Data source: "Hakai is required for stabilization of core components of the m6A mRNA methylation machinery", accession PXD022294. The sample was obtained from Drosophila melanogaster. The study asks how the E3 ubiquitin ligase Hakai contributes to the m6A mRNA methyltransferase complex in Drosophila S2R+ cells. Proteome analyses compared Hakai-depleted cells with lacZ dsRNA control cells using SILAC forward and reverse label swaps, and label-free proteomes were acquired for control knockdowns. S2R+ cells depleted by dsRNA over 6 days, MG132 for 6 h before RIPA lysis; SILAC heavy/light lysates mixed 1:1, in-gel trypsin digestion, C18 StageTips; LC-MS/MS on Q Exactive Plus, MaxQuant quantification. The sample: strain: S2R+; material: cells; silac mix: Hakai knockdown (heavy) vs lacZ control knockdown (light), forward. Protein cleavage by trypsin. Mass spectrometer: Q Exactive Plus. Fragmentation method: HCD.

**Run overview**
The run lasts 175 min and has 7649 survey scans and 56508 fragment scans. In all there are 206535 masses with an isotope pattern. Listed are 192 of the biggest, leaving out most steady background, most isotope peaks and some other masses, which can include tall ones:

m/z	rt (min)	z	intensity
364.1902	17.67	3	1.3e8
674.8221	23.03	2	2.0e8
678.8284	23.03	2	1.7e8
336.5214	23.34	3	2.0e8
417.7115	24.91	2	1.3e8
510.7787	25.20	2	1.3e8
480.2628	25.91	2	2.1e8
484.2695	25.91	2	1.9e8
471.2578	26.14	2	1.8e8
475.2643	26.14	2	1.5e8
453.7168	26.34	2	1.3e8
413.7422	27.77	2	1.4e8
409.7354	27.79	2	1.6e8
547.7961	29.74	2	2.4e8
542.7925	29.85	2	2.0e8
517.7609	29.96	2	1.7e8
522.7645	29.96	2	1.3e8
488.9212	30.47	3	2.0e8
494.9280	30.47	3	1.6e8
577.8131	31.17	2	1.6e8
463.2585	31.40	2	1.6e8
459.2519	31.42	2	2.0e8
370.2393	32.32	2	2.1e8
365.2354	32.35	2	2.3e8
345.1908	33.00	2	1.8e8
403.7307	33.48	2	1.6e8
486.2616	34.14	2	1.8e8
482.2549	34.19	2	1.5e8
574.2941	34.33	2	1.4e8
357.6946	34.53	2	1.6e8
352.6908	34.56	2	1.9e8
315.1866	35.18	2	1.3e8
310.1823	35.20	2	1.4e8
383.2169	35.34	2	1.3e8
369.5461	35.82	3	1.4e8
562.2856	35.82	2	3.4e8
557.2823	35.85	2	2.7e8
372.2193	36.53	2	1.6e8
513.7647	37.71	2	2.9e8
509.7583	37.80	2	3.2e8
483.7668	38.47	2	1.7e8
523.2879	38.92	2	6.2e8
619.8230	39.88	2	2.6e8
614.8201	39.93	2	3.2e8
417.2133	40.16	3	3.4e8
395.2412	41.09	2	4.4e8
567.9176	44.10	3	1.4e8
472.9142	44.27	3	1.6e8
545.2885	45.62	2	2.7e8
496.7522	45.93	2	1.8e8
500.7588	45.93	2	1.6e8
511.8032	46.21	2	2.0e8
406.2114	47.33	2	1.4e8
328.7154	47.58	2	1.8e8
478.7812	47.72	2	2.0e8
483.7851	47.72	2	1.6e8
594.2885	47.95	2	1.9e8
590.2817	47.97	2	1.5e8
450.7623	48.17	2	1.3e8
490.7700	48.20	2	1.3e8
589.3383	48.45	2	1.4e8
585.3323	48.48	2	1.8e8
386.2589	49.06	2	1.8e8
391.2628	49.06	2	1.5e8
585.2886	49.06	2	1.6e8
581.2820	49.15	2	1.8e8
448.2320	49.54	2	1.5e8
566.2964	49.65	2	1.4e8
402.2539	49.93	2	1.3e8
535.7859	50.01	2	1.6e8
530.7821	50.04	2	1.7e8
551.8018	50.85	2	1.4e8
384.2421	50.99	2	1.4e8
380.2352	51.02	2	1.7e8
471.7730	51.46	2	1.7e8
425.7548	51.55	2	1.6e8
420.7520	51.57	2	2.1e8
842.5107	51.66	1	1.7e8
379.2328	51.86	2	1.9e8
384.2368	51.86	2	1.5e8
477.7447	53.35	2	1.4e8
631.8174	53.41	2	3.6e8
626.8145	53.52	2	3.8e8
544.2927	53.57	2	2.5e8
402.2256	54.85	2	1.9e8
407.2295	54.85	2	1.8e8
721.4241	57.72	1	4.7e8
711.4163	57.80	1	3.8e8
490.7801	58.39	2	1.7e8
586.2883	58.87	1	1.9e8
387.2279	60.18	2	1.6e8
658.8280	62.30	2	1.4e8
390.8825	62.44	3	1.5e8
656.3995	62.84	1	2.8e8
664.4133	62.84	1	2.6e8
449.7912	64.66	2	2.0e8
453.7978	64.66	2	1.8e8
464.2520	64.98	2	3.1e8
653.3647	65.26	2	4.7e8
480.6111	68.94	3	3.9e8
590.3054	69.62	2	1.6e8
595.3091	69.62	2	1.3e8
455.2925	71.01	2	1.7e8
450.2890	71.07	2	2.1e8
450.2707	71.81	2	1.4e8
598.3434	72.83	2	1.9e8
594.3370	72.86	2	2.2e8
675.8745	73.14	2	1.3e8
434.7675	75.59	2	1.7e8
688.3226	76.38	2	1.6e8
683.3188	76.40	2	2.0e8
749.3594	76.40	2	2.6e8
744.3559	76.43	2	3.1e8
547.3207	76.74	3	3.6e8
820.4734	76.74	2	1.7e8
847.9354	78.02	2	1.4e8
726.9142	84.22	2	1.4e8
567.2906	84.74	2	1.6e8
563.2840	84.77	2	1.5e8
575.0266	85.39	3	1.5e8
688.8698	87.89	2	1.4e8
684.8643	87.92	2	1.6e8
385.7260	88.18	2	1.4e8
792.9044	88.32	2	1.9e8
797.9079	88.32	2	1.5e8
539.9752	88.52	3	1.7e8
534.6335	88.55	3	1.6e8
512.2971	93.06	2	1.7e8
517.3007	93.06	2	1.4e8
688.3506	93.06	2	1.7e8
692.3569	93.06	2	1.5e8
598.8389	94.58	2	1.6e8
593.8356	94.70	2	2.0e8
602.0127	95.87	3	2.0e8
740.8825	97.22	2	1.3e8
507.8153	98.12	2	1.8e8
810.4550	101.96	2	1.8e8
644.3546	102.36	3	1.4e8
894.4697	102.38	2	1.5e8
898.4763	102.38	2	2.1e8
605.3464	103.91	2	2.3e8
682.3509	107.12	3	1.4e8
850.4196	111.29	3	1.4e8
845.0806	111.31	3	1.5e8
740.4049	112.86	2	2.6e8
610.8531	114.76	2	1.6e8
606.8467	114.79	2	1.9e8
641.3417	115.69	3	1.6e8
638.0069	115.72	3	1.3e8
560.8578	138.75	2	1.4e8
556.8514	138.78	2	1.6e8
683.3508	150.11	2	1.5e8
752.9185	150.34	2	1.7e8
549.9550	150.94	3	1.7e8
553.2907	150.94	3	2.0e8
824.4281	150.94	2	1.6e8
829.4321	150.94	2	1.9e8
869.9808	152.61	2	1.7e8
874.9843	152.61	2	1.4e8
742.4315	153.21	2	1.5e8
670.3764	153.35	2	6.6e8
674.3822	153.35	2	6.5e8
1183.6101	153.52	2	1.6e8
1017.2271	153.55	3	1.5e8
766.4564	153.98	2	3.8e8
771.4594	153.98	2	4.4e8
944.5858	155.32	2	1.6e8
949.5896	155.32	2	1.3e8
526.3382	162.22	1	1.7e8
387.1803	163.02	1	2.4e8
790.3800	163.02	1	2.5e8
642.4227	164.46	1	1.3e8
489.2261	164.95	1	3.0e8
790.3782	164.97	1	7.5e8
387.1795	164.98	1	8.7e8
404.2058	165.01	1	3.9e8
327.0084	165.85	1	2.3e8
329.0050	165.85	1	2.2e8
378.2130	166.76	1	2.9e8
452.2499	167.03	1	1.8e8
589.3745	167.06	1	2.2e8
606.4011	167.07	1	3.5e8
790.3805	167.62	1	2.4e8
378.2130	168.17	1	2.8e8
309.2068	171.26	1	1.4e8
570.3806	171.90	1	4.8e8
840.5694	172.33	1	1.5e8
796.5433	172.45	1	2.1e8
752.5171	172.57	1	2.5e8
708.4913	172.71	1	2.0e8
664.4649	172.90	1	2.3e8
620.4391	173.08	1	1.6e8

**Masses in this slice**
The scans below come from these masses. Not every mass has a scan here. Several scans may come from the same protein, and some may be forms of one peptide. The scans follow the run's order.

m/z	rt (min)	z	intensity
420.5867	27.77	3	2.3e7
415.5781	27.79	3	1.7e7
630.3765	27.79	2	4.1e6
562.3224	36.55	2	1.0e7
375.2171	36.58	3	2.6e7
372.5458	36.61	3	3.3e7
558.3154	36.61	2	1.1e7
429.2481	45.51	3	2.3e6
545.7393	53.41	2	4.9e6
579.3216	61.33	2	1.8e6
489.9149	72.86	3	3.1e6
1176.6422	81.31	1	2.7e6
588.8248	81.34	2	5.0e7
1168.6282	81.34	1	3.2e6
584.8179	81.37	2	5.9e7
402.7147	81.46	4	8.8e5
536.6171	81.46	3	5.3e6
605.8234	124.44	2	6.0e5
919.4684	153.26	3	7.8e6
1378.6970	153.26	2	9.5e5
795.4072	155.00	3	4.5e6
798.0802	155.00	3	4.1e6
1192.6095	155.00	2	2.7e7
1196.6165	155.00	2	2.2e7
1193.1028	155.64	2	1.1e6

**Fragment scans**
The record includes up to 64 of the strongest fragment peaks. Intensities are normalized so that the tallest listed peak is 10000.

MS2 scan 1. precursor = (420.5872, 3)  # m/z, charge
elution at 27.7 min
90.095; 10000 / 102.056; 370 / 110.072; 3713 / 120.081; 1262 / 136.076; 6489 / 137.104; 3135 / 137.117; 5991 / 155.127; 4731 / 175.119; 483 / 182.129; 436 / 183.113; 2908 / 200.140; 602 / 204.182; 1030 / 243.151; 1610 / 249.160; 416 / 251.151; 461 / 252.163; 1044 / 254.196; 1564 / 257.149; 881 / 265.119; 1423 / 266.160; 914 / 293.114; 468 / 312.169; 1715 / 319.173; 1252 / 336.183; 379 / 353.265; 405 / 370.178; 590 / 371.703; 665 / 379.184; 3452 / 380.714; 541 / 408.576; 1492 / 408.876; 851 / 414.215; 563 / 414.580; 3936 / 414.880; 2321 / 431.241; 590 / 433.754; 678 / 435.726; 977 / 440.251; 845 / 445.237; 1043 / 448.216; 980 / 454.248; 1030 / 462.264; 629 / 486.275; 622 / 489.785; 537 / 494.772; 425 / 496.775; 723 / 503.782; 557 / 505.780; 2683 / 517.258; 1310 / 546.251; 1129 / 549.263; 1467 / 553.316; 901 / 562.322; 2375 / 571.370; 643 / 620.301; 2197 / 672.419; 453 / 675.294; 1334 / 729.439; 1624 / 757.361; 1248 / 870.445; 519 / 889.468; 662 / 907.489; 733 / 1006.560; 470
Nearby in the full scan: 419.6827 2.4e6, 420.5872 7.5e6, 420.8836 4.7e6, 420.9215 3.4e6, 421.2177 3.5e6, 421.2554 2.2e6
Matched peaks: 155.13: y1 +K[Label:13C(6)15N(2)], 254.20: y2 +V, 353.27: y3 +V, 571.37: y5 +AF, 672.42: y6 +T, 729.44: y7 +G, 433.75: y8(2+) +H, 462.26: y9(2+) +G, 505.78: y10(2+) +S, 562.32: y11(2+) +I, 266.16: b5(2+), 380.71: b8(2+) +GTA, 907.49: b9 +F, 454.25: b9(2+), 1006.56: b10 +V, 503.78: b10(2+), 553.32: b11(2+) +V, 137.12: y1-H2O, 496.78: y10-H2O(2+), 494.77: b10-H2O(2+), 414.58: parent-H2O(3+), 110.07: immonium H, 120.08: immonium F
Leading candidate: K[Label:13C(6)15N(2)]ISGHGTAFVVK[Label:13C(6)15N(2)]
Chance of being right: 99%

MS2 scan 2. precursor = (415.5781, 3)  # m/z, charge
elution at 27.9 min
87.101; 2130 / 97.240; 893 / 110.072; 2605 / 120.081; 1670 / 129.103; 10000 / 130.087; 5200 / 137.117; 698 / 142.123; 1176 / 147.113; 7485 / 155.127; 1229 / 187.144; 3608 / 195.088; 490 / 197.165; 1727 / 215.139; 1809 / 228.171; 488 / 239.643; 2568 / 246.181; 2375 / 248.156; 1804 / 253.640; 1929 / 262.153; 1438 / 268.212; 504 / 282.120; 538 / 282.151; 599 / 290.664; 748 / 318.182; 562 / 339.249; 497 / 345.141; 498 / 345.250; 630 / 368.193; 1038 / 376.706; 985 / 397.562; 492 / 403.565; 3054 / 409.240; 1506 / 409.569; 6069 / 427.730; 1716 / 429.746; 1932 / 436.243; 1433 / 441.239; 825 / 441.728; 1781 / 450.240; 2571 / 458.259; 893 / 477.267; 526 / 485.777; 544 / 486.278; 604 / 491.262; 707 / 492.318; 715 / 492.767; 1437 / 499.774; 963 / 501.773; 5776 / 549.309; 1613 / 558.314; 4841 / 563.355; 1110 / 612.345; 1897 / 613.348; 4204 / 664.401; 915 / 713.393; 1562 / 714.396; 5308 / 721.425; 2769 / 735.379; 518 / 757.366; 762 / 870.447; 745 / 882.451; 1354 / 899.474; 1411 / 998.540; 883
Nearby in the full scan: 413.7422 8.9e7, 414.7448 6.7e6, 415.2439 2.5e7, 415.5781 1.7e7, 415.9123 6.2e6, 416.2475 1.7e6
Matched peaks: 147.11: y1 +K, 246.18: y2 +V, 345.25: y3 +V, 492.32: y4 +F, 563.36: y5 +A, 664.40: y6 +T, 721.43: y7 +G, 429.75: y8(2+) +H, 458.26: y9(2+) +G, 501.77: y10(2+) +S, 558.31: y11(2+) +I, 262.15: b5(2+), 290.66: b6(2+) +G, 376.71: b8(2+) +TA, 899.47: b9 +F, 450.24: b9(2+), 998.54: b10 +V, 499.77: b10(2+), 549.31: b11(2+) +V, 129.10: y1-H2O, 130.09: y1-NH3, 228.17: y2-H2O, 492.77: y10-H2O(2+), 253.64: b5-NH3(2+), 282.15: b6-NH3(2+), 735.38: b8-NH3, 368.19: b8-NH3(2+), 882.45: b9-NH3, 441.24: b9-H2O(2+), 441.73: b9-NH3(2+), 491.26: b10-NH3(2+), 409.24: parent-H2O(3+), 409.57: parent-NH3(3+), 195.09: int. GH, 282.12: int. SGH, 318.18: int. AFV, 110.07: immonium H, 120.08: immonium F
Leading candidate: KISGHGTAFVVK selected as M+1
Chance of being right: 99%

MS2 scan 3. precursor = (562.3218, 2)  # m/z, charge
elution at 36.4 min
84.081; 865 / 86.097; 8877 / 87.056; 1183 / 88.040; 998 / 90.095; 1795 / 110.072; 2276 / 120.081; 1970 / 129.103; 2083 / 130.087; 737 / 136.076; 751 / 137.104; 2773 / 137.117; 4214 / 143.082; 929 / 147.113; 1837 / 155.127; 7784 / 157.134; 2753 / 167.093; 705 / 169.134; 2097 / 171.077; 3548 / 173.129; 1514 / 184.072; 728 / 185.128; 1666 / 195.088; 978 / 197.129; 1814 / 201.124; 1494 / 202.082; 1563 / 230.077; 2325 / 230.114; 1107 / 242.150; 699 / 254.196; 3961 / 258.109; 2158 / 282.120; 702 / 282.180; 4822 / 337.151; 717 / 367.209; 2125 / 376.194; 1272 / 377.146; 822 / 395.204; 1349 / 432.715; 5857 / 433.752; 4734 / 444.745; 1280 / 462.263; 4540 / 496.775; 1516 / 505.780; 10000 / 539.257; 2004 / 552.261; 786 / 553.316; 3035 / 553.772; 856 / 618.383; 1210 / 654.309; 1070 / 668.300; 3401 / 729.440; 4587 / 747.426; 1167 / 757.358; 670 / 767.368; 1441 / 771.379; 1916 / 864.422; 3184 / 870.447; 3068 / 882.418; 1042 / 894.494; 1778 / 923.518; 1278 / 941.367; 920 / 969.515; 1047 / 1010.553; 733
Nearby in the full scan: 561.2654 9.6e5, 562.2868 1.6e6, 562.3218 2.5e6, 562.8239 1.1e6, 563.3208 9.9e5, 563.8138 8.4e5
Against scan 1, the neutral mass is about 136.11 Da lighter. Recurring here: scan 1's y1, y2, y7, y8(2+), y9(2+) and y10(2+). Moved by the same mass: scan 1's b9 to 771.38 (b8 here), b10 to 870.45 (b9 here).
Matched peaks: 155.13: y1 +K[Label:13C(6)15N(2)], 254.20: y2 +V, 729.44: y7, 433.75: y8(2+) +H, 923.52: y9 +G, 462.26: y9(2+), 1010.55: y10 +S, 505.78: y10(2+), 201.12: b2 +IS, 395.20: b4 +GH, 771.38: b8, 870.45: b9 +V, 969.52: b10 +V, 137.12: y1-H2O, 496.78: y10-H2O(2+), 173.13: a2, 367.21: a4, 553.32: parent-H2O(2+), 167.09: int. GH-CO, 195.09: int. GH, 230.11: int. GTA, 282.12: int. SGH, 86.10: immonium L/I, 110.07: immonium H, 120.08: immonium F
Leading candidate: ISGHGTAFVVK[Label:13C(6)15N(2)]
Chance of being right: 99%

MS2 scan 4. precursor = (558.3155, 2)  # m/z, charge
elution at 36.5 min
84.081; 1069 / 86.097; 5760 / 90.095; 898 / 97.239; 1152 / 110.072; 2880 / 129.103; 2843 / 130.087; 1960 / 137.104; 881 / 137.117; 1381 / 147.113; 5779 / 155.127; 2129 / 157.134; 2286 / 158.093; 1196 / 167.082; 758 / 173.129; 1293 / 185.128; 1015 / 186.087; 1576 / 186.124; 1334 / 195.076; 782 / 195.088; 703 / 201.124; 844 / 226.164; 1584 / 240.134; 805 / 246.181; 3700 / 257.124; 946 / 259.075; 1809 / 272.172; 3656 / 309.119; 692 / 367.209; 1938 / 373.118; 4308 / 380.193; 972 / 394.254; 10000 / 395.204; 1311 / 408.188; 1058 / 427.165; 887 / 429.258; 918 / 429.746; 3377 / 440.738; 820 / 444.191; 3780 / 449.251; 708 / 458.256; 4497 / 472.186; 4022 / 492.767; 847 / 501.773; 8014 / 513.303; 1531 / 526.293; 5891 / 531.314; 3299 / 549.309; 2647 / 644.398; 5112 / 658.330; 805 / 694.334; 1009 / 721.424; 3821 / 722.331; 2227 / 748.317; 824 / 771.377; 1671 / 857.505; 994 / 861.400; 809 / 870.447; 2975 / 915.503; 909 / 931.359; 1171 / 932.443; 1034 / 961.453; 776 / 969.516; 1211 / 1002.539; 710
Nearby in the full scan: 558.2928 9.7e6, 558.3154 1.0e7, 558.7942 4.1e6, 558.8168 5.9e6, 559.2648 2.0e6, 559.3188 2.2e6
Compared with scan 3, this peptide measures about 8.01 Da lighter. Recurring here: that scan's b2, b4, b8, b9 and b10. Shifted by that mass, divided by the ion's charge: scan 3's y1 to 147.11, y2 to 246.18, y7 to 721.42, y8(2+) to 429.75, y9 to 915.50.
Matched peaks: 147.11: y1 +K, 246.18: y2 +V, 721.42: y7, 429.75: y8(2+) +H, 915.50: y9 +G, 458.26: y9(2+), 1002.54: y10 +S, 501.77: y10(2+), 201.12: b2 +IS, 395.20: b4 +GH, 771.38: b8, 870.45: b9 +V, 969.52: b10 +V, 129.10: y1-H2O, 130.09: y1-NH3, 449.25: y9-H2O(2+), 492.77: y10-H2O(2+), 240.13: b3-H2O, 173.13: a2, 367.21: a4, 549.31: parent-H2O(2+), 195.09: int. GH, 84.08: immonium K-NH3, 86.10: immonium L/I, 110.07: immonium H
Leading candidate: ISGHGTAFVVK
Chance of being right: 99%

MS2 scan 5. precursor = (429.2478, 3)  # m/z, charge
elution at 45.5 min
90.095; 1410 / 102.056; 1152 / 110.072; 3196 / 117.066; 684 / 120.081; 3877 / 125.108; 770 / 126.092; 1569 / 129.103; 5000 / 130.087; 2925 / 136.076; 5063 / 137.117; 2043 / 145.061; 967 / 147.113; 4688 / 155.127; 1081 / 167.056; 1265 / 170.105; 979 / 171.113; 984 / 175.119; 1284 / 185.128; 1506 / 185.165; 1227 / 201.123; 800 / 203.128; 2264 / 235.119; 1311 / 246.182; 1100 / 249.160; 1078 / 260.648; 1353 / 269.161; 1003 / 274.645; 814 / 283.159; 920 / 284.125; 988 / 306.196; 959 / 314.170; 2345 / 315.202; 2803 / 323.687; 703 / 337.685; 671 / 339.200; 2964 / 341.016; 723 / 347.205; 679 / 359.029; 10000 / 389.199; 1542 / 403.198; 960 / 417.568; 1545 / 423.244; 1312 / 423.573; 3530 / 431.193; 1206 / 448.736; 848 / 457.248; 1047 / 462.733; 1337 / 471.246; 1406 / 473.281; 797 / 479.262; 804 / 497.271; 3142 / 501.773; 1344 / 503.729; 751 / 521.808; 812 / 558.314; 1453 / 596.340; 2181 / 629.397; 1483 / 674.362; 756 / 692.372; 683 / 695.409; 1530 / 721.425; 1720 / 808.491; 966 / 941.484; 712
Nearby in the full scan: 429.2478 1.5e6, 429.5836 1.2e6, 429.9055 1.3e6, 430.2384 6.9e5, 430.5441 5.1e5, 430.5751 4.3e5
Relative to scan 4, this peptide measures about 170.11 Da heavier. Shared peaks include that scan's y1, y2, y7 and y10(2+). Moved by the same mass: scan 4's b8 to 941.48 (b9 here).
Matched peaks: 147.11: y1 +K, 246.18: y2 +V, 721.43: y7, 501.77: y10(2+) +SGH, 558.31: y11(2+) +I, 171.11: b1 +[Acetyl]-K, 283.16: b5(2+), 941.48: b9, 471.25: b9(2+), 129.10: y1-H2O, 130.09: y1-NH3, 274.65: b5-NH3(2+), 389.20: b8-NH3(2+), 462.73: b9-NH3(2+), 423.24: parent-H2O(3+), 423.57: parent-NH3(3+), 110.07: immonium H, 120.08: immonium F
Leading candidate: [Acetyl]-KISGHGTAFVVK
Chance of being right: 90%

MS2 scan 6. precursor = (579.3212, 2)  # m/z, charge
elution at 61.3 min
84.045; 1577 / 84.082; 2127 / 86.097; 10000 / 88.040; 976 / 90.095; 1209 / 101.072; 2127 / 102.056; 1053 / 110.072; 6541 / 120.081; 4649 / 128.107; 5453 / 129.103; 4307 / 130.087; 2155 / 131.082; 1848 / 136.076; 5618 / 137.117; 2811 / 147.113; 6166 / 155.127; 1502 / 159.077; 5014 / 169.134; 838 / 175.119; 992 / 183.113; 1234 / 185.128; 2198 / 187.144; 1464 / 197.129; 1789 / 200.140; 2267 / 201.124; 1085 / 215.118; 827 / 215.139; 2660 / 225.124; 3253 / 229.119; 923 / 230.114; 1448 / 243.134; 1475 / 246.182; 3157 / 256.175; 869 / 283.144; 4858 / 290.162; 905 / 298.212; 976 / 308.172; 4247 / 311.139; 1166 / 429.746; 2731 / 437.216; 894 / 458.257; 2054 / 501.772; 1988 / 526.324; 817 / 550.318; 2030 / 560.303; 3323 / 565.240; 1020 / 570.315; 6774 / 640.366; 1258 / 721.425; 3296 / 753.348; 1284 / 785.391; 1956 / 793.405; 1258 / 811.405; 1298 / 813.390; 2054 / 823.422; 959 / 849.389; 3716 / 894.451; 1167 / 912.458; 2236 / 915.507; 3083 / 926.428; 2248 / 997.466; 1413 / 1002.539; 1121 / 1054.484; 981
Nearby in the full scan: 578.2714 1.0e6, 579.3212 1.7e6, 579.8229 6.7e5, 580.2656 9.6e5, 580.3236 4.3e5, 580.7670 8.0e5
Relative to scan 4, the neutral mass is about 42.01 Da heavier. Shared peaks include that scan's y1, y2, y7, y8(2+), y9, y9(2+), y10 and y10(2+). Shifted by that mass: scan 4's b2 to 243.13, b4 to 437.22, b8 to 813.39, b9 to 912.46.
Matched peaks: 147.11: y1 +K, 246.18: y2 +V, 721.43: y7, 429.75: y8(2+) +H, 915.51: y9 +G, 458.26: y9(2+), 1002.54: y10 +S, 501.77: y10(2+), 243.13: b2 +[Acetyl]-IS, 437.22: b4 +GH, 813.39: b8, 912.46: b9 +V, 129.10: y1-H2O, 130.09: y1-NH3, 225.12: b2-H2O, 894.45: b9-H2O, 128.11: a1, 215.14: a2, 785.39: a8, 570.32: parent-H2O(2+), 131.08: int. GT-CO, 159.08: int. GT, 230.11: int. GTA, 84.08: immonium K-NH3, 86.10: immonium L/I, 110.07: immonium H, 120.08: immonium F
Leading candidate: [Acetyl]-ISGHGTAFVVK
Chance of being right: 80%

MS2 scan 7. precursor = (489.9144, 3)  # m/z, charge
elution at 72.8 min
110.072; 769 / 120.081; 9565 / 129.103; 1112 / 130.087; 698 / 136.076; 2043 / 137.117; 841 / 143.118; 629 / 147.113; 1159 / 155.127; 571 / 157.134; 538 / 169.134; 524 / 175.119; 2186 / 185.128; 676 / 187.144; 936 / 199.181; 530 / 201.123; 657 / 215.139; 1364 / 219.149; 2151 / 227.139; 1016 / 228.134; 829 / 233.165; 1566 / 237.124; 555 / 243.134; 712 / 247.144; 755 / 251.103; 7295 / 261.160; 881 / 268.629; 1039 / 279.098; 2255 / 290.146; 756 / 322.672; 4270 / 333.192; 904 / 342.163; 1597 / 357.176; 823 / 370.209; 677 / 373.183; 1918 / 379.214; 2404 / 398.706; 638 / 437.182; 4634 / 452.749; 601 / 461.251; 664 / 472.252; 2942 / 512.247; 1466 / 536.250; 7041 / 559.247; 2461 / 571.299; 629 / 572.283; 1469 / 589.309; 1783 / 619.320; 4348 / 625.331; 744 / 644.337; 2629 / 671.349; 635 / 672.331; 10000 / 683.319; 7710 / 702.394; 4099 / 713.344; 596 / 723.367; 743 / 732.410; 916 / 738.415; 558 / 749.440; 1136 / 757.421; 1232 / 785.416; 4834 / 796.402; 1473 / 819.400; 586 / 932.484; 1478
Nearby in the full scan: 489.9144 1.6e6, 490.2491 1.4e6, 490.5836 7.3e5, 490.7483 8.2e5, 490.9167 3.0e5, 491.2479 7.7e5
Matched peaks: 175.12: y1 +R, 290.15: y2 +D, 437.18: y3 +M[Oxidation], 536.25: y4 +V, 268.63: y4(2+), 683.32: y5 +F, 342.16: y5(2+), 796.40: y6 +L, 398.71: y6(2+), 373.18: b3 +TDR, 559.25: b5 +EG, 672.33: b6 +I, 785.42: b7 +L, 932.48: b8 +F, 472.25: y4-CH4SO, 619.32: y5-CH4SO, 644.34: a6, 757.42: a7, 219.15: int. FV-CO, 233.17: int. LF-CO, 247.14: int. FV, 261.16: int. LF, 120.08: immonium F
Leading candidate: TDREGILFVM[Oxidation]DR
Chance of being right: 99%

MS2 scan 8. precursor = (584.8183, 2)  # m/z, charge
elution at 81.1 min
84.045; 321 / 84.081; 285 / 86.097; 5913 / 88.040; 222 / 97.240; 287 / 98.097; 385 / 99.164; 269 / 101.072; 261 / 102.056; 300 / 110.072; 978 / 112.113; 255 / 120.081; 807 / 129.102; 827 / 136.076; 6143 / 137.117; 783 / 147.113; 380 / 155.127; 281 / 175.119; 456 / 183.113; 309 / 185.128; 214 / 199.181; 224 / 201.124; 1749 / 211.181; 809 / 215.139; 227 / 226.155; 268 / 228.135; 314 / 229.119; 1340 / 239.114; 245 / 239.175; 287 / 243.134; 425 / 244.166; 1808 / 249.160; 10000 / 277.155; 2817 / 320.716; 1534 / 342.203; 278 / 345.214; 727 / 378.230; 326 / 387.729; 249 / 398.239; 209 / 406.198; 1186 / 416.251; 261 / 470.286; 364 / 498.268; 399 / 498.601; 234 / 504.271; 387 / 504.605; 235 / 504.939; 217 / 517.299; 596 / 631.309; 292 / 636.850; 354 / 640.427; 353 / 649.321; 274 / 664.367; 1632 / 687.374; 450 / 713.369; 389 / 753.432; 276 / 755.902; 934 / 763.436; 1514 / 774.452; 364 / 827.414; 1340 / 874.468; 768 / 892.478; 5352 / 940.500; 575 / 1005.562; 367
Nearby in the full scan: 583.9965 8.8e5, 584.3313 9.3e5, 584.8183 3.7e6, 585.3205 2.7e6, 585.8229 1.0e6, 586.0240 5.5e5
Matched peaks: 147.11: y1 +K, 244.17: y2 +P, 345.21: y3 +T, 416.25: y4 +A, 517.30: y5 +T, 664.37: y6 +F, 763.44: y7 +V, 892.48: y8 +E, 1005.56: y9 +I, 277.16: b2 +YI, 406.20: b3 +E, 129.10: y1-H2O, 226.16: y2-H2O, 398.24: y4-H2O, 874.47: y8-H2O, 249.16: a2, 201.12: int. EV-CO, 215.14: int. IE-CO, 229.12: int. EV, 243.13: int. IE, 342.20: int. IEV, 84.05: immonium E-H2O, 84.08: immonium K-NH3, 86.10: immonium L/I, 102.06: immonium E, 120.08: immonium F, 136.08: immonium Y
Leading candidate: YIEVFTATPK
Chance of being right: 99%

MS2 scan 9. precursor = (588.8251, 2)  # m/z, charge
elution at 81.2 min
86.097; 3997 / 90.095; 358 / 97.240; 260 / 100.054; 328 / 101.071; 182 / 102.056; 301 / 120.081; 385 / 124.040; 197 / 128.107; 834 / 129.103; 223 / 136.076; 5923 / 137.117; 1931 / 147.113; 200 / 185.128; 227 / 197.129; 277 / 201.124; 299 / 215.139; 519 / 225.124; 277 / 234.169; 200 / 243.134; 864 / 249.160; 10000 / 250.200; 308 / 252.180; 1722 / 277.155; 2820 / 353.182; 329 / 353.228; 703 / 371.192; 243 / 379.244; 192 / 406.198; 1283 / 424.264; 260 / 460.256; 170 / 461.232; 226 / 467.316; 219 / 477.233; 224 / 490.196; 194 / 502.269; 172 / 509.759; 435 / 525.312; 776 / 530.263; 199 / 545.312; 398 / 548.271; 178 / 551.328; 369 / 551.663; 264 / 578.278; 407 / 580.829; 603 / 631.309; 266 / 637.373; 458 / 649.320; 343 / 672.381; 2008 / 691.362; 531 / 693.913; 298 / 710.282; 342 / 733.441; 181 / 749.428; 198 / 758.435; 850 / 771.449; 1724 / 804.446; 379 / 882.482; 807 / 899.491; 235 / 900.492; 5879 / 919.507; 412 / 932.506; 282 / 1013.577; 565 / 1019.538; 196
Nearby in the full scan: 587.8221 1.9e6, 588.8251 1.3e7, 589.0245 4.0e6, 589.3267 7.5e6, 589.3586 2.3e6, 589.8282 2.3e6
Relative to scan 8, this peptide measures about 8.01 Da heavier. The peaks in common include that scan's b2 and b3. Moved by the same mass: scan 8's y2 to 252.18, y3 to 353.23, y4 to 424.26, y5 to 525.31, y6 to 672.38.
Matched peaks: 252.18: y2 +PK[Label:13C(6)15N(2)], 353.23: y3 +T, 424.26: y4 +A, 525.31: y5 +T, 672.38: y6 +F, 771.45: y7 +V, 900.49: y8 +E, 1013.58: y9 +I, 277.16: b2 +YI, 406.20: b3 +E, 137.12: y1-H2O, 234.17: y2-H2O, 882.48: y8-H2O, 249.16: a2, 215.14: int. IE-CO, 225.12: int. IE-H2O, 243.13: int. IE, 371.19: int. TATP, 477.23: int. EVFT, 86.10: immonium L/I, 102.06: immonium E, 120.08: immonium F, 136.08: immonium Y
Leading candidate: YIEVFTATPK[Label:13C(6)15N(2)]
Chance of being right: 99%

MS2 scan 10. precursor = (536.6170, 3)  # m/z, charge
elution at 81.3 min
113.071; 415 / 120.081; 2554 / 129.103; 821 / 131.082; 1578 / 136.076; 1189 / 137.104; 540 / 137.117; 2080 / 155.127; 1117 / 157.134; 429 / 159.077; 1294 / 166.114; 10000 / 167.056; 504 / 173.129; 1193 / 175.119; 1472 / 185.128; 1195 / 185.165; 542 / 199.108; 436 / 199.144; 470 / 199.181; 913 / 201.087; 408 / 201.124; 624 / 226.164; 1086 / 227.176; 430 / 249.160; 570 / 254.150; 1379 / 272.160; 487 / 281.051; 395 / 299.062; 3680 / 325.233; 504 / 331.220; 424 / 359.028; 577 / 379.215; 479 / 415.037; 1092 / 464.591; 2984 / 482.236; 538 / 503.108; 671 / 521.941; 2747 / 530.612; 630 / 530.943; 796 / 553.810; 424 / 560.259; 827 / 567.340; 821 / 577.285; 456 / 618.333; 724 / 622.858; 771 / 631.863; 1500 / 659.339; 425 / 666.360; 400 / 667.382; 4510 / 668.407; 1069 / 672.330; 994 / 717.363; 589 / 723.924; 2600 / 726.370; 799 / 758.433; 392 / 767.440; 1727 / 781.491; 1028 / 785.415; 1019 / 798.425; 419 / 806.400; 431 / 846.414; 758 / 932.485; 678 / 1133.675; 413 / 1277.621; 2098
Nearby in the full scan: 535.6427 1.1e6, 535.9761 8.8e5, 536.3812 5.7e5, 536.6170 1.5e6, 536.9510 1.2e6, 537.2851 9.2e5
Against scan 7, the neutral mass is about 140.11 Da heavier. Shared peaks include that scan's b6, b7, b8 and y1. Shifted by that mass: that scan's y3 to 577.29 (y4 here).
Matched peaks: 175.12: y1 +R, 331.22: y2 +R, 166.11: y2(2+), 577.29: y4 +MD, 553.81: y9(2+), 618.33: y10(2+) +E, 464.59: y11(3+) +R, 672.33: b6, 785.42: b7 +L, 932.49: b8 +F, 1277.62: b11 +VMD, 717.36: b12(2+) +R, 560.26: y4-NH3, 806.40: y6-NH3, 530.61: parent-H2O(3+), 530.94: parent-NH3(3+), 120.08: immonium F
Leading candidate: TDREGILFVMDRR
Chance of being right: 99%

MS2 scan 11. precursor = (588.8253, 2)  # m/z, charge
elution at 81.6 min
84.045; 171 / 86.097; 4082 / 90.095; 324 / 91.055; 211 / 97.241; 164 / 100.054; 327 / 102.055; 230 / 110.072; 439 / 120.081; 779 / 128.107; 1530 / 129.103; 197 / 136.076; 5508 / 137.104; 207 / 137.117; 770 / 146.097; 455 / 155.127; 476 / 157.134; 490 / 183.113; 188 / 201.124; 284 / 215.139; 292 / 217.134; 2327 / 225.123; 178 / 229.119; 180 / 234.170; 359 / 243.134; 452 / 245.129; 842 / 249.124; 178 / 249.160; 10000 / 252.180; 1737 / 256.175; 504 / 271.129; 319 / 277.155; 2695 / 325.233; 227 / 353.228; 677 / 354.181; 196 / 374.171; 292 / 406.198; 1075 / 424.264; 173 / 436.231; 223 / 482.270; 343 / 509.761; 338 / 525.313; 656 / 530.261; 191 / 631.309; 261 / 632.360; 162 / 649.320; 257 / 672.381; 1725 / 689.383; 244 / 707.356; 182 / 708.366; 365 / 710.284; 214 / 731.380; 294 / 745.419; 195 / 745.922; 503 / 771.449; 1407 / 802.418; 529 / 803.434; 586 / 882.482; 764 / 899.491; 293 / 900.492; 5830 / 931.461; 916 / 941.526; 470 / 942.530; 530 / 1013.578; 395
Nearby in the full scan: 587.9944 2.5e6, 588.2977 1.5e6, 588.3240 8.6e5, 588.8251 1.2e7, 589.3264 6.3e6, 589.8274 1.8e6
The same precursor as scan 9 and at about the same time. Recurring here: that scan's y2, y3, y4, y5, y6, y7, y8 and y9.
Matched peaks: 155.13: y1 +K[Label:13C(6)15N(2)], 252.18: y2 +P, 353.23: y3 +T, 424.26: y4 +A, 525.31: y5 +T, 672.38: y6 +F, 771.45: y7 +V, 900.49: y8 +E, 1013.58: y9 +I, 277.16: b2 +YI, 406.20: b3 +E, 137.12: y1-H2O, 234.17: y2-H2O, 882.48: y8-H2O, 249.16: a2, 201.12: int. EV-CO, 215.14: int. IE-CO, 225.12: int. IE-H2O, 229.12: int. EV, 243.13: int. IE, 249.12: int. FT, 84.05: immonium E-H2O, 86.10: immonium L/I, 102.06: immonium E, 120.08: immonium F, 136.08: immonium Y
Leading candidate: YIEVFTATPK[Label:13C(6)15N(2)]
Chance of being right: 99%

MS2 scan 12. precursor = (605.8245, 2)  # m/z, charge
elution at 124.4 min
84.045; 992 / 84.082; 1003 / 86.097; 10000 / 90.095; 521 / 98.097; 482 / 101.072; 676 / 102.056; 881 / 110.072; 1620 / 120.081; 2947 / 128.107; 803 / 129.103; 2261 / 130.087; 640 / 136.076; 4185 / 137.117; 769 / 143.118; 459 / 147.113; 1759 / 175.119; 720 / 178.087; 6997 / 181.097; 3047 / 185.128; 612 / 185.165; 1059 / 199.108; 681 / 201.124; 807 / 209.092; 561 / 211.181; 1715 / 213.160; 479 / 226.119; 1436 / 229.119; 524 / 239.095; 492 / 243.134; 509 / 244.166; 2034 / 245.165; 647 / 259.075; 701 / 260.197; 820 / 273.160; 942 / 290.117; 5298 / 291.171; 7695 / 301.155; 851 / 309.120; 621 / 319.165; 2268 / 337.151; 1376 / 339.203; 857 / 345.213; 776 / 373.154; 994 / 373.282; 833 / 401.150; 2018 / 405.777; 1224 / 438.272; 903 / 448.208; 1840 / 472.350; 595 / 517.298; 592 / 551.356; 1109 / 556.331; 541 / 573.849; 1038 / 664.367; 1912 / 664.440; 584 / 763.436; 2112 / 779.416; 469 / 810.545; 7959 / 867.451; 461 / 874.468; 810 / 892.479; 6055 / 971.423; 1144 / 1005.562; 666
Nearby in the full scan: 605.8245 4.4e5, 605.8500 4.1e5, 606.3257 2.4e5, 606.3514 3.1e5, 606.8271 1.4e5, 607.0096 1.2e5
Relative to scan 8, the neutral mass is about 42.01 Da heavier. Shared peaks include scan 8's y1, y2, y3, y5, y6, y7, y8 and y9. Moved by the same mass: that scan's b2 to 319.17, b3 to 448.21.
Matched peaks: 147.11: y1 +K, 244.17: y2 +P, 345.21: y3 +T, 517.30: y5 +TA, 664.37: y6 +F, 763.44: y7 +V, 892.48: y8 +E, 1005.56: y9 +I, 319.17: b2 +[Acetyl]-YI, 448.21: b3 +E, 129.10: y1-H2O, 130.09: y1-NH3, 874.47: y8-H2O, 301.16: b2-H2O, 178.09: a1, 291.17: a2, 181.10: int. TP-H2O, 199.11: int. TP, 201.12: int. EV-CO, 229.12: int. EV, 243.13: int. IE, 84.05: immonium E-H2O, 84.08: immonium K-NH3, 86.10: immonium L/I, 102.06: immonium E, 120.08: immonium F, 136.08: immonium Y
Leading candidate: [Acetyl]-YIEVFTATPK
Chance of being right: 70%

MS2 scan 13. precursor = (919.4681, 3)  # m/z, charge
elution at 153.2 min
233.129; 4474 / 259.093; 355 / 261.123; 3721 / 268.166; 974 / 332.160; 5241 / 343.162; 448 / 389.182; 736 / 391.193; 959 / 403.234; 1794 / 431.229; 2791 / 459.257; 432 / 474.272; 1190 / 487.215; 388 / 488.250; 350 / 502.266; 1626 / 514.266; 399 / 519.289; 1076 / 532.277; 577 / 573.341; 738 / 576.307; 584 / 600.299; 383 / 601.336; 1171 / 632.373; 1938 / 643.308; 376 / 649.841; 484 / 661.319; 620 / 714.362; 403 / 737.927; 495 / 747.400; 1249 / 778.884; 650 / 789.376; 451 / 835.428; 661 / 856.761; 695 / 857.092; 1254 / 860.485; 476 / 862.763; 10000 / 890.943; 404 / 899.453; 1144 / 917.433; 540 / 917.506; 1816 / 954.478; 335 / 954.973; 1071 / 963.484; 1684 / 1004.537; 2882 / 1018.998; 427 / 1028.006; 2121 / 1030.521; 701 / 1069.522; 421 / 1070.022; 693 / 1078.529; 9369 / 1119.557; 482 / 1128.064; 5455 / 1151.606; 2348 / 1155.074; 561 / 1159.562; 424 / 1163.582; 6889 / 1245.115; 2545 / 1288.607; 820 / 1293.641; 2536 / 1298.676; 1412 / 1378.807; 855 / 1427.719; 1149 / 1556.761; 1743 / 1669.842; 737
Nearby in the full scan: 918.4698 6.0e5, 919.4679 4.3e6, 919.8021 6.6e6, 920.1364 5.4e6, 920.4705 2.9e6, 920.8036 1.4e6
Matched peaks: 391.19: y3 +TDR, 519.29: y4 +K, 632.37: y5 +I, 747.40: y6 +D, 860.49: y7 +L, 917.51: y8 +G, 459.26: y8(2+), 1004.54: y9 +S, 1151.61: y10 +F, 576.31: y10(2+), 1298.68: y11 +F, 649.84: y11(2+), 1427.72: y12 +E, 714.36: y12(2+), 1556.76: y13 +E, 778.88: y13(2+), 1669.84: y14 +I, 835.43: y14(2+), 899.45: y15(2+) +Q, 963.48: y16(2+) +Q, 1028.01: y17(2+) +E, 1078.53: y18(2+) +T, 1128.06: y19(2+) +V, 1163.58: y20(2+) +A, 1245.12: y21(2+) +Y, 1293.64: y22(2+) +P, 862.76: y22(3+), 268.17: b3 +GLP, 431.23: b4 +Y, 502.27: b5 +A, 601.34: b6 +V, 890.94: y15-NH3(2+), 954.48: y16-H2O(2+), 954.97: y16-NH3(2+), 1019.00: y17-H2O(2+), 1070.02: y18-NH3(2+), 1119.56: y19-NH3(2+), 1155.07: y20-NH3(2+), 403.23: a4, 474.27: a5, 573.34: a6, 233.13: int. PY-CO, 259.09: int. EE, 261.12: int. PY, 332.16: int. PYA, 487.22: int. TEQQ, 532.28: int. PYAVT, 661.32: int. PYAVTE
Leading candidate: GLPYAVTEQQIEEFFSGLDIKTDR
Chance of being right: 99%

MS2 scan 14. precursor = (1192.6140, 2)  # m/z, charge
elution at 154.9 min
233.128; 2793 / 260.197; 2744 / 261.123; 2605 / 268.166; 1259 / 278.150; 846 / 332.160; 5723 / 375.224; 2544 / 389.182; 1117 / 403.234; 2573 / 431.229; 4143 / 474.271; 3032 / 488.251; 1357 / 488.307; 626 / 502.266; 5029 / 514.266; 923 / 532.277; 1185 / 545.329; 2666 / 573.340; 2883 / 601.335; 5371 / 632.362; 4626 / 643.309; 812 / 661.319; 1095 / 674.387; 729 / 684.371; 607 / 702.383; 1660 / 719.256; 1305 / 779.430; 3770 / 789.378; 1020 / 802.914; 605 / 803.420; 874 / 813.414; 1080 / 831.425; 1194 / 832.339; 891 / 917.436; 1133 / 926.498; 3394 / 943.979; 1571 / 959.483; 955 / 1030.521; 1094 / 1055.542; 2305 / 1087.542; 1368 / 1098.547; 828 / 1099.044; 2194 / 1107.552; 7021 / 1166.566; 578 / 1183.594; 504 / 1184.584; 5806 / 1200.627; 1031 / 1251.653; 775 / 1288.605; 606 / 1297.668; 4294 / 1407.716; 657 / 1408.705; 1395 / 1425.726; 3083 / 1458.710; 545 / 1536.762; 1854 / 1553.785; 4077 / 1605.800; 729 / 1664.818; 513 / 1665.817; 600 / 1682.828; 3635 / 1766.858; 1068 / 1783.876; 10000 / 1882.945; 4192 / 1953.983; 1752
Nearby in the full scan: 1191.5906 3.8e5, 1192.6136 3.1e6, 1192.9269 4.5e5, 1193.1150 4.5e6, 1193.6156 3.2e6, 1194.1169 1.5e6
Relative to scan 13, this peptide measures about 372.17 Da lighter. The peaks in common include scan 13's b3, b4, b5 and b6. Moved by the same mass: that scan's y5 to 260.20 (y2 here), y6 to 375.22 (y3 here), y7 to 488.31 (y4 here), y8 to 545.33 (y5 here), y9 to 632.36 (y6 here).
Matched peaks: 260.20: y2 +IK, 375.22: y3 +D, 488.31: y4 +L, 545.33: y5 +G, 632.36: y6 +S, 779.43: y7 +F, 926.50: y8 +F, 1055.54: y9 +E, 1184.58: y10 +E, 1297.67: y11 +I, 1425.73: y12 +Q, 1553.79: y13 +Q, 1682.83: y14 +E, 1783.88: y15 +T, 1882.95: y16 +V, 1953.98: y17 +A, 1107.55: y19(2+) +PY, 268.17: b3 +GLP, 431.23: b4 +Y, 502.27: b5 +A, 601.34: b6 +V, 702.38: b7 +T, 831.43: b8 +E, 959.48: b9 +Q, 1087.54: b10 +Q, 1200.63: b11 +I, 1458.71: b13 +EE, 1166.57: y10-H2O, 1407.72: y12-H2O, 1408.71: y12-NH3, 1536.76: y13-NH3, 1664.82: y14-H2O, 1766.86: y15-NH3, 1098.55: y19-H2O(2+), 1099.04: y19-NH3(2+), 684.37: b7-H2O, 813.41: b8-H2O, 403.23: a4, 474.27: a5, 573.34: a6, 674.39: a7, 1183.59: parent-H2O(2+), 233.13: int. PY-CO, 261.12: int. PY, 332.16: int. PYA, 532.28: int. PYAVT, 661.32: int. PYAVTE, 1665.82: y14-H2O isotope
Leading candidate: GLPYAVTEQQIEEFFSGLDIK
Chance of being right: 99%

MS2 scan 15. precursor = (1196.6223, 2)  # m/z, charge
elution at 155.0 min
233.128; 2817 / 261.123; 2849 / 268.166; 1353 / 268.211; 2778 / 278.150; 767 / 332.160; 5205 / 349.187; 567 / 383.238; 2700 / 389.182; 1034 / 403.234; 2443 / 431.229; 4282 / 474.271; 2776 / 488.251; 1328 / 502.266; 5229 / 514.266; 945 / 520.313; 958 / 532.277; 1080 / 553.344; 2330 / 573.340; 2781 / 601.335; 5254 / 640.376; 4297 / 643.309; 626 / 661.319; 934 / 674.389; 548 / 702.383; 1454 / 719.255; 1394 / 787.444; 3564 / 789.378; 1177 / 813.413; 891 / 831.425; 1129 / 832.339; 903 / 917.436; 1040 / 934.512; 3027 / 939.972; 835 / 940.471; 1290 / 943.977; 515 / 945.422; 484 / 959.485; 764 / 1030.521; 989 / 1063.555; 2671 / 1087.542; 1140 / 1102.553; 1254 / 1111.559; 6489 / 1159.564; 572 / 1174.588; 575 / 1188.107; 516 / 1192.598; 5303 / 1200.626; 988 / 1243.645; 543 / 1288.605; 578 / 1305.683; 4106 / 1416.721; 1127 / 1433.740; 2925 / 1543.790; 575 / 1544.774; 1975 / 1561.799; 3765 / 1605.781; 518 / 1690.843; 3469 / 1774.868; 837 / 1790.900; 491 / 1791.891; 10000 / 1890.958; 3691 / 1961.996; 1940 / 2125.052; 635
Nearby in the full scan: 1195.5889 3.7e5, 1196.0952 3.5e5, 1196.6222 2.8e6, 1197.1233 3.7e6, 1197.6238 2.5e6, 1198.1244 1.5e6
Against scan 14, the neutral mass is about 8.02 Da heavier. Recurring here: scan 14's b4, b5, b6, b7, b8, b9, b10 and b11. Moved by the same mass: scan 14's y2 to 268.21, y3 to 383.24, y5 to 553.34, y6 to 640.38, y7 to 787.44.
Matched peaks: 268.21: y2 +IK[Label:13C(6)15N(2)], 383.24: y3 +D, 553.34: y5 +GL, 640.38: y6 +S, 787.44: y7 +F, 934.51: y8 +F, 1063.56: y9 +E, 1192.60: y10 +E, 1305.68: y11 +I, 1433.74: y12 +Q, 1561.80: y13 +Q, 1690.84: y14 +E, 1791.89: y15 +T, 1890.96: y16 +V, 1962.00: y17 +A, 1111.56: y19(2+) +PY, 268.17: b3 +GLP, 431.23: b4 +Y, 502.27: b5 +A, 601.34: b6 +V, 702.38: b7 +T, 831.43: b8 +E, 959.49: b9 +Q, 1087.54: b10 +Q, 1200.63: b11 +I, 1605.78: b14 +EEF, 1174.59: y10-H2O, 1416.72: y12-NH3, 1543.79: y13-H2O, 1544.77: y13-NH3, 1774.87: y15-NH3, 1102.55: y19-H2O(2+), 813.41: b8-H2O, 403.23: a4, 474.27: a5, 573.34: a6, 674.39: a7, 1188.11: parent-NH3(2+), 233.13: int. PY-CO, 261.12: int. PY, 332.16: int. PYA, 532.28: int. PYAVT, 661.32: int. PYAVTE
Leading candidate: GLPYAVTEQQIEEFFSGLDIK[Label:13C(6)15N(2)]
Chance of being right: 90%

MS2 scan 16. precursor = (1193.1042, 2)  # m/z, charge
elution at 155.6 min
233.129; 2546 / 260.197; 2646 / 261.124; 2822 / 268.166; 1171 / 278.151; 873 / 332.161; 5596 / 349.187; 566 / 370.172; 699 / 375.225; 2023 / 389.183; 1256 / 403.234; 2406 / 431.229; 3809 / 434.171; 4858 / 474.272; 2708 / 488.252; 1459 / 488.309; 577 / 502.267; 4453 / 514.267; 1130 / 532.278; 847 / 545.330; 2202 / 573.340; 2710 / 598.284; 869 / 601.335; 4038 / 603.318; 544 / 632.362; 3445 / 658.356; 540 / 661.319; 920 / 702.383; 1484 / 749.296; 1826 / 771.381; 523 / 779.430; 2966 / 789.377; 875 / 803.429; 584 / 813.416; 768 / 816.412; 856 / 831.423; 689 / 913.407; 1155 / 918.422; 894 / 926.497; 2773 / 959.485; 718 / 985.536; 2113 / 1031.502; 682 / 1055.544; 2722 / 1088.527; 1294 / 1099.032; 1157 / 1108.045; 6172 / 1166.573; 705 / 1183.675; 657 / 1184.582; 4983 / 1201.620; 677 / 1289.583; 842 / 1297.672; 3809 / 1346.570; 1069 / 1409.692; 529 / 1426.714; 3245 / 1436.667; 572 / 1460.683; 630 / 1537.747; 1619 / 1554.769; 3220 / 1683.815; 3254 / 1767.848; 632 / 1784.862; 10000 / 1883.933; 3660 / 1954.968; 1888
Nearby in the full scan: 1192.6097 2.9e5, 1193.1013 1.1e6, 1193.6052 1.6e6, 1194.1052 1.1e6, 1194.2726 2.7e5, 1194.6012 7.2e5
Compared with scan 14, the neutral mass is about 0.98 Da heavier. Shared peaks include scan 14's y4, y5, y6, y7, y8, y9, y10 and y11. Shifted by that mass: scan 14's b10 to 1088.53, b11 to 1201.62, y12 to 1426.71, y13 to 1554.77, y14 to 1683.82.
Matched peaks: 260.20: y2 +IK, 375.23: y3 +D, 488.31: y4 +L, 545.33: y5 +G, 632.36: y6 +S, 779.43: y7 +F, 926.50: y8 +F, 1055.54: y9 +E, 1184.58: y10 +E, 1297.67: y11 +I, 1426.71: y12 +Q[Deamidated], 1554.77: y13 +Q, 1683.82: y14 +E, 1784.86: y15 +T, 1883.93: y16 +V, 1954.97: y17 +A, 1108.05: y19(2+) +PY, 268.17: b3 +GLP, 431.23: b4 +Y, 502.27: b5 +A, 601.34: b6 +V, 702.38: b7 +T, 831.42: b8 +E, 959.49: b9 +Q, 1088.53: b10 +Q[Deamidated], 1201.62: b11 +I, 1166.57: y10-H2O, 1409.69: y12-NH3, 1537.75: y13-NH3, 1767.85: y15-NH3, 1099.03: y19-H2O(2+), 813.42: b8-H2O, 403.23: a4, 474.27: a5, 573.34: a6, 803.43: a8, 233.13: int. PY-CO, 261.12: int. PY, 332.16: int. PYA, 532.28: int. PYAVT, 661.32: int. PYAVTE
Leading candidate: GLPYAVTEQQ[Deamidated]IEEFFSGLDIK
Chance of being right: 99%

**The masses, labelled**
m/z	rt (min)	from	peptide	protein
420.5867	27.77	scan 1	K[Label:13C(6)15N(2)]ISGHGTAFVVK[Label:13C(6)15N(2)]	glo
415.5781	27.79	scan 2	KISGHGTAFVVK selected as M+1	glo
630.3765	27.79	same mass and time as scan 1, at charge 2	K[Label:13C(6)15N(2)]ISGHGTAFVVK[Label:13C(6)15N(2)]	glo
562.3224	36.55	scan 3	ISGHGTAFVVK[Label:13C(6)15N(2)]	glo
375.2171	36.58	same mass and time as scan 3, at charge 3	ISGHGTAFVVK[Label:13C(6)15N(2)]	glo
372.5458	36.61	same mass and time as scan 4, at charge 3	ISGHGTAFVVK	glo
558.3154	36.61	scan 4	ISGHGTAFVVK	glo
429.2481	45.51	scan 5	[Acetyl]-KISGHGTAFVVK	glo
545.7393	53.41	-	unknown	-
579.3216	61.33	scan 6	[Acetyl]-ISGHGTAFVVK (uncertain)	glo, if the peptide is right
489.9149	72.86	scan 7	TDREGILFVM[Oxidation]DR	glo
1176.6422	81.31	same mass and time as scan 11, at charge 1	YIEVFTATPK[Label:13C(6)15N(2)]	glo
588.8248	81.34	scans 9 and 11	YIEVFTATPK[Label:13C(6)15N(2)]	glo
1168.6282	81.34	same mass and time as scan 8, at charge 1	YIEVFTATPK	glo
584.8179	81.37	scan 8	YIEVFTATPK	glo
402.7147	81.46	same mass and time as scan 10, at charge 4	TDREGILFVMDRR	glo
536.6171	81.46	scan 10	TDREGILFVMDRR	glo
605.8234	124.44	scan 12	[Acetyl]-YIEVFTATPK (uncertain)	glo, if the peptide is right
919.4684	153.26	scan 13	GLPYAVTEQQIEEFFSGLDIKTDR	glo
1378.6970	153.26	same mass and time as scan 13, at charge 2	GLPYAVTEQQIEEFFSGLDIKTDR	glo
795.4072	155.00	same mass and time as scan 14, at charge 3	GLPYAVTEQQIEEFFSGLDIK	glo
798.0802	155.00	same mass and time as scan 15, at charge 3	GLPYAVTEQQIEEFFSGLDIK[Label:13C(6)15N(2)]	glo
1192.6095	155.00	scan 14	GLPYAVTEQQIEEFFSGLDIK	glo
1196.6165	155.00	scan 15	GLPYAVTEQQIEEFFSGLDIK[Label:13C(6)15N(2)]	glo
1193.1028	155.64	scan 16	GLPYAVTEQQ[Deamidated]IEEFFSGLDIK	glo

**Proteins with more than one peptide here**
- Scans 1, 2, 3, 4, 5, 7, 8, 9, 10, 11, 13, 14, 15 and 16: 7 peptides of Glorund, isoform D (glo, A0ACD4DAT6). These scans cover residues 121-130, 138-149 and 152-185 of its 586 residues. Scans 6 and 12 may belong here too.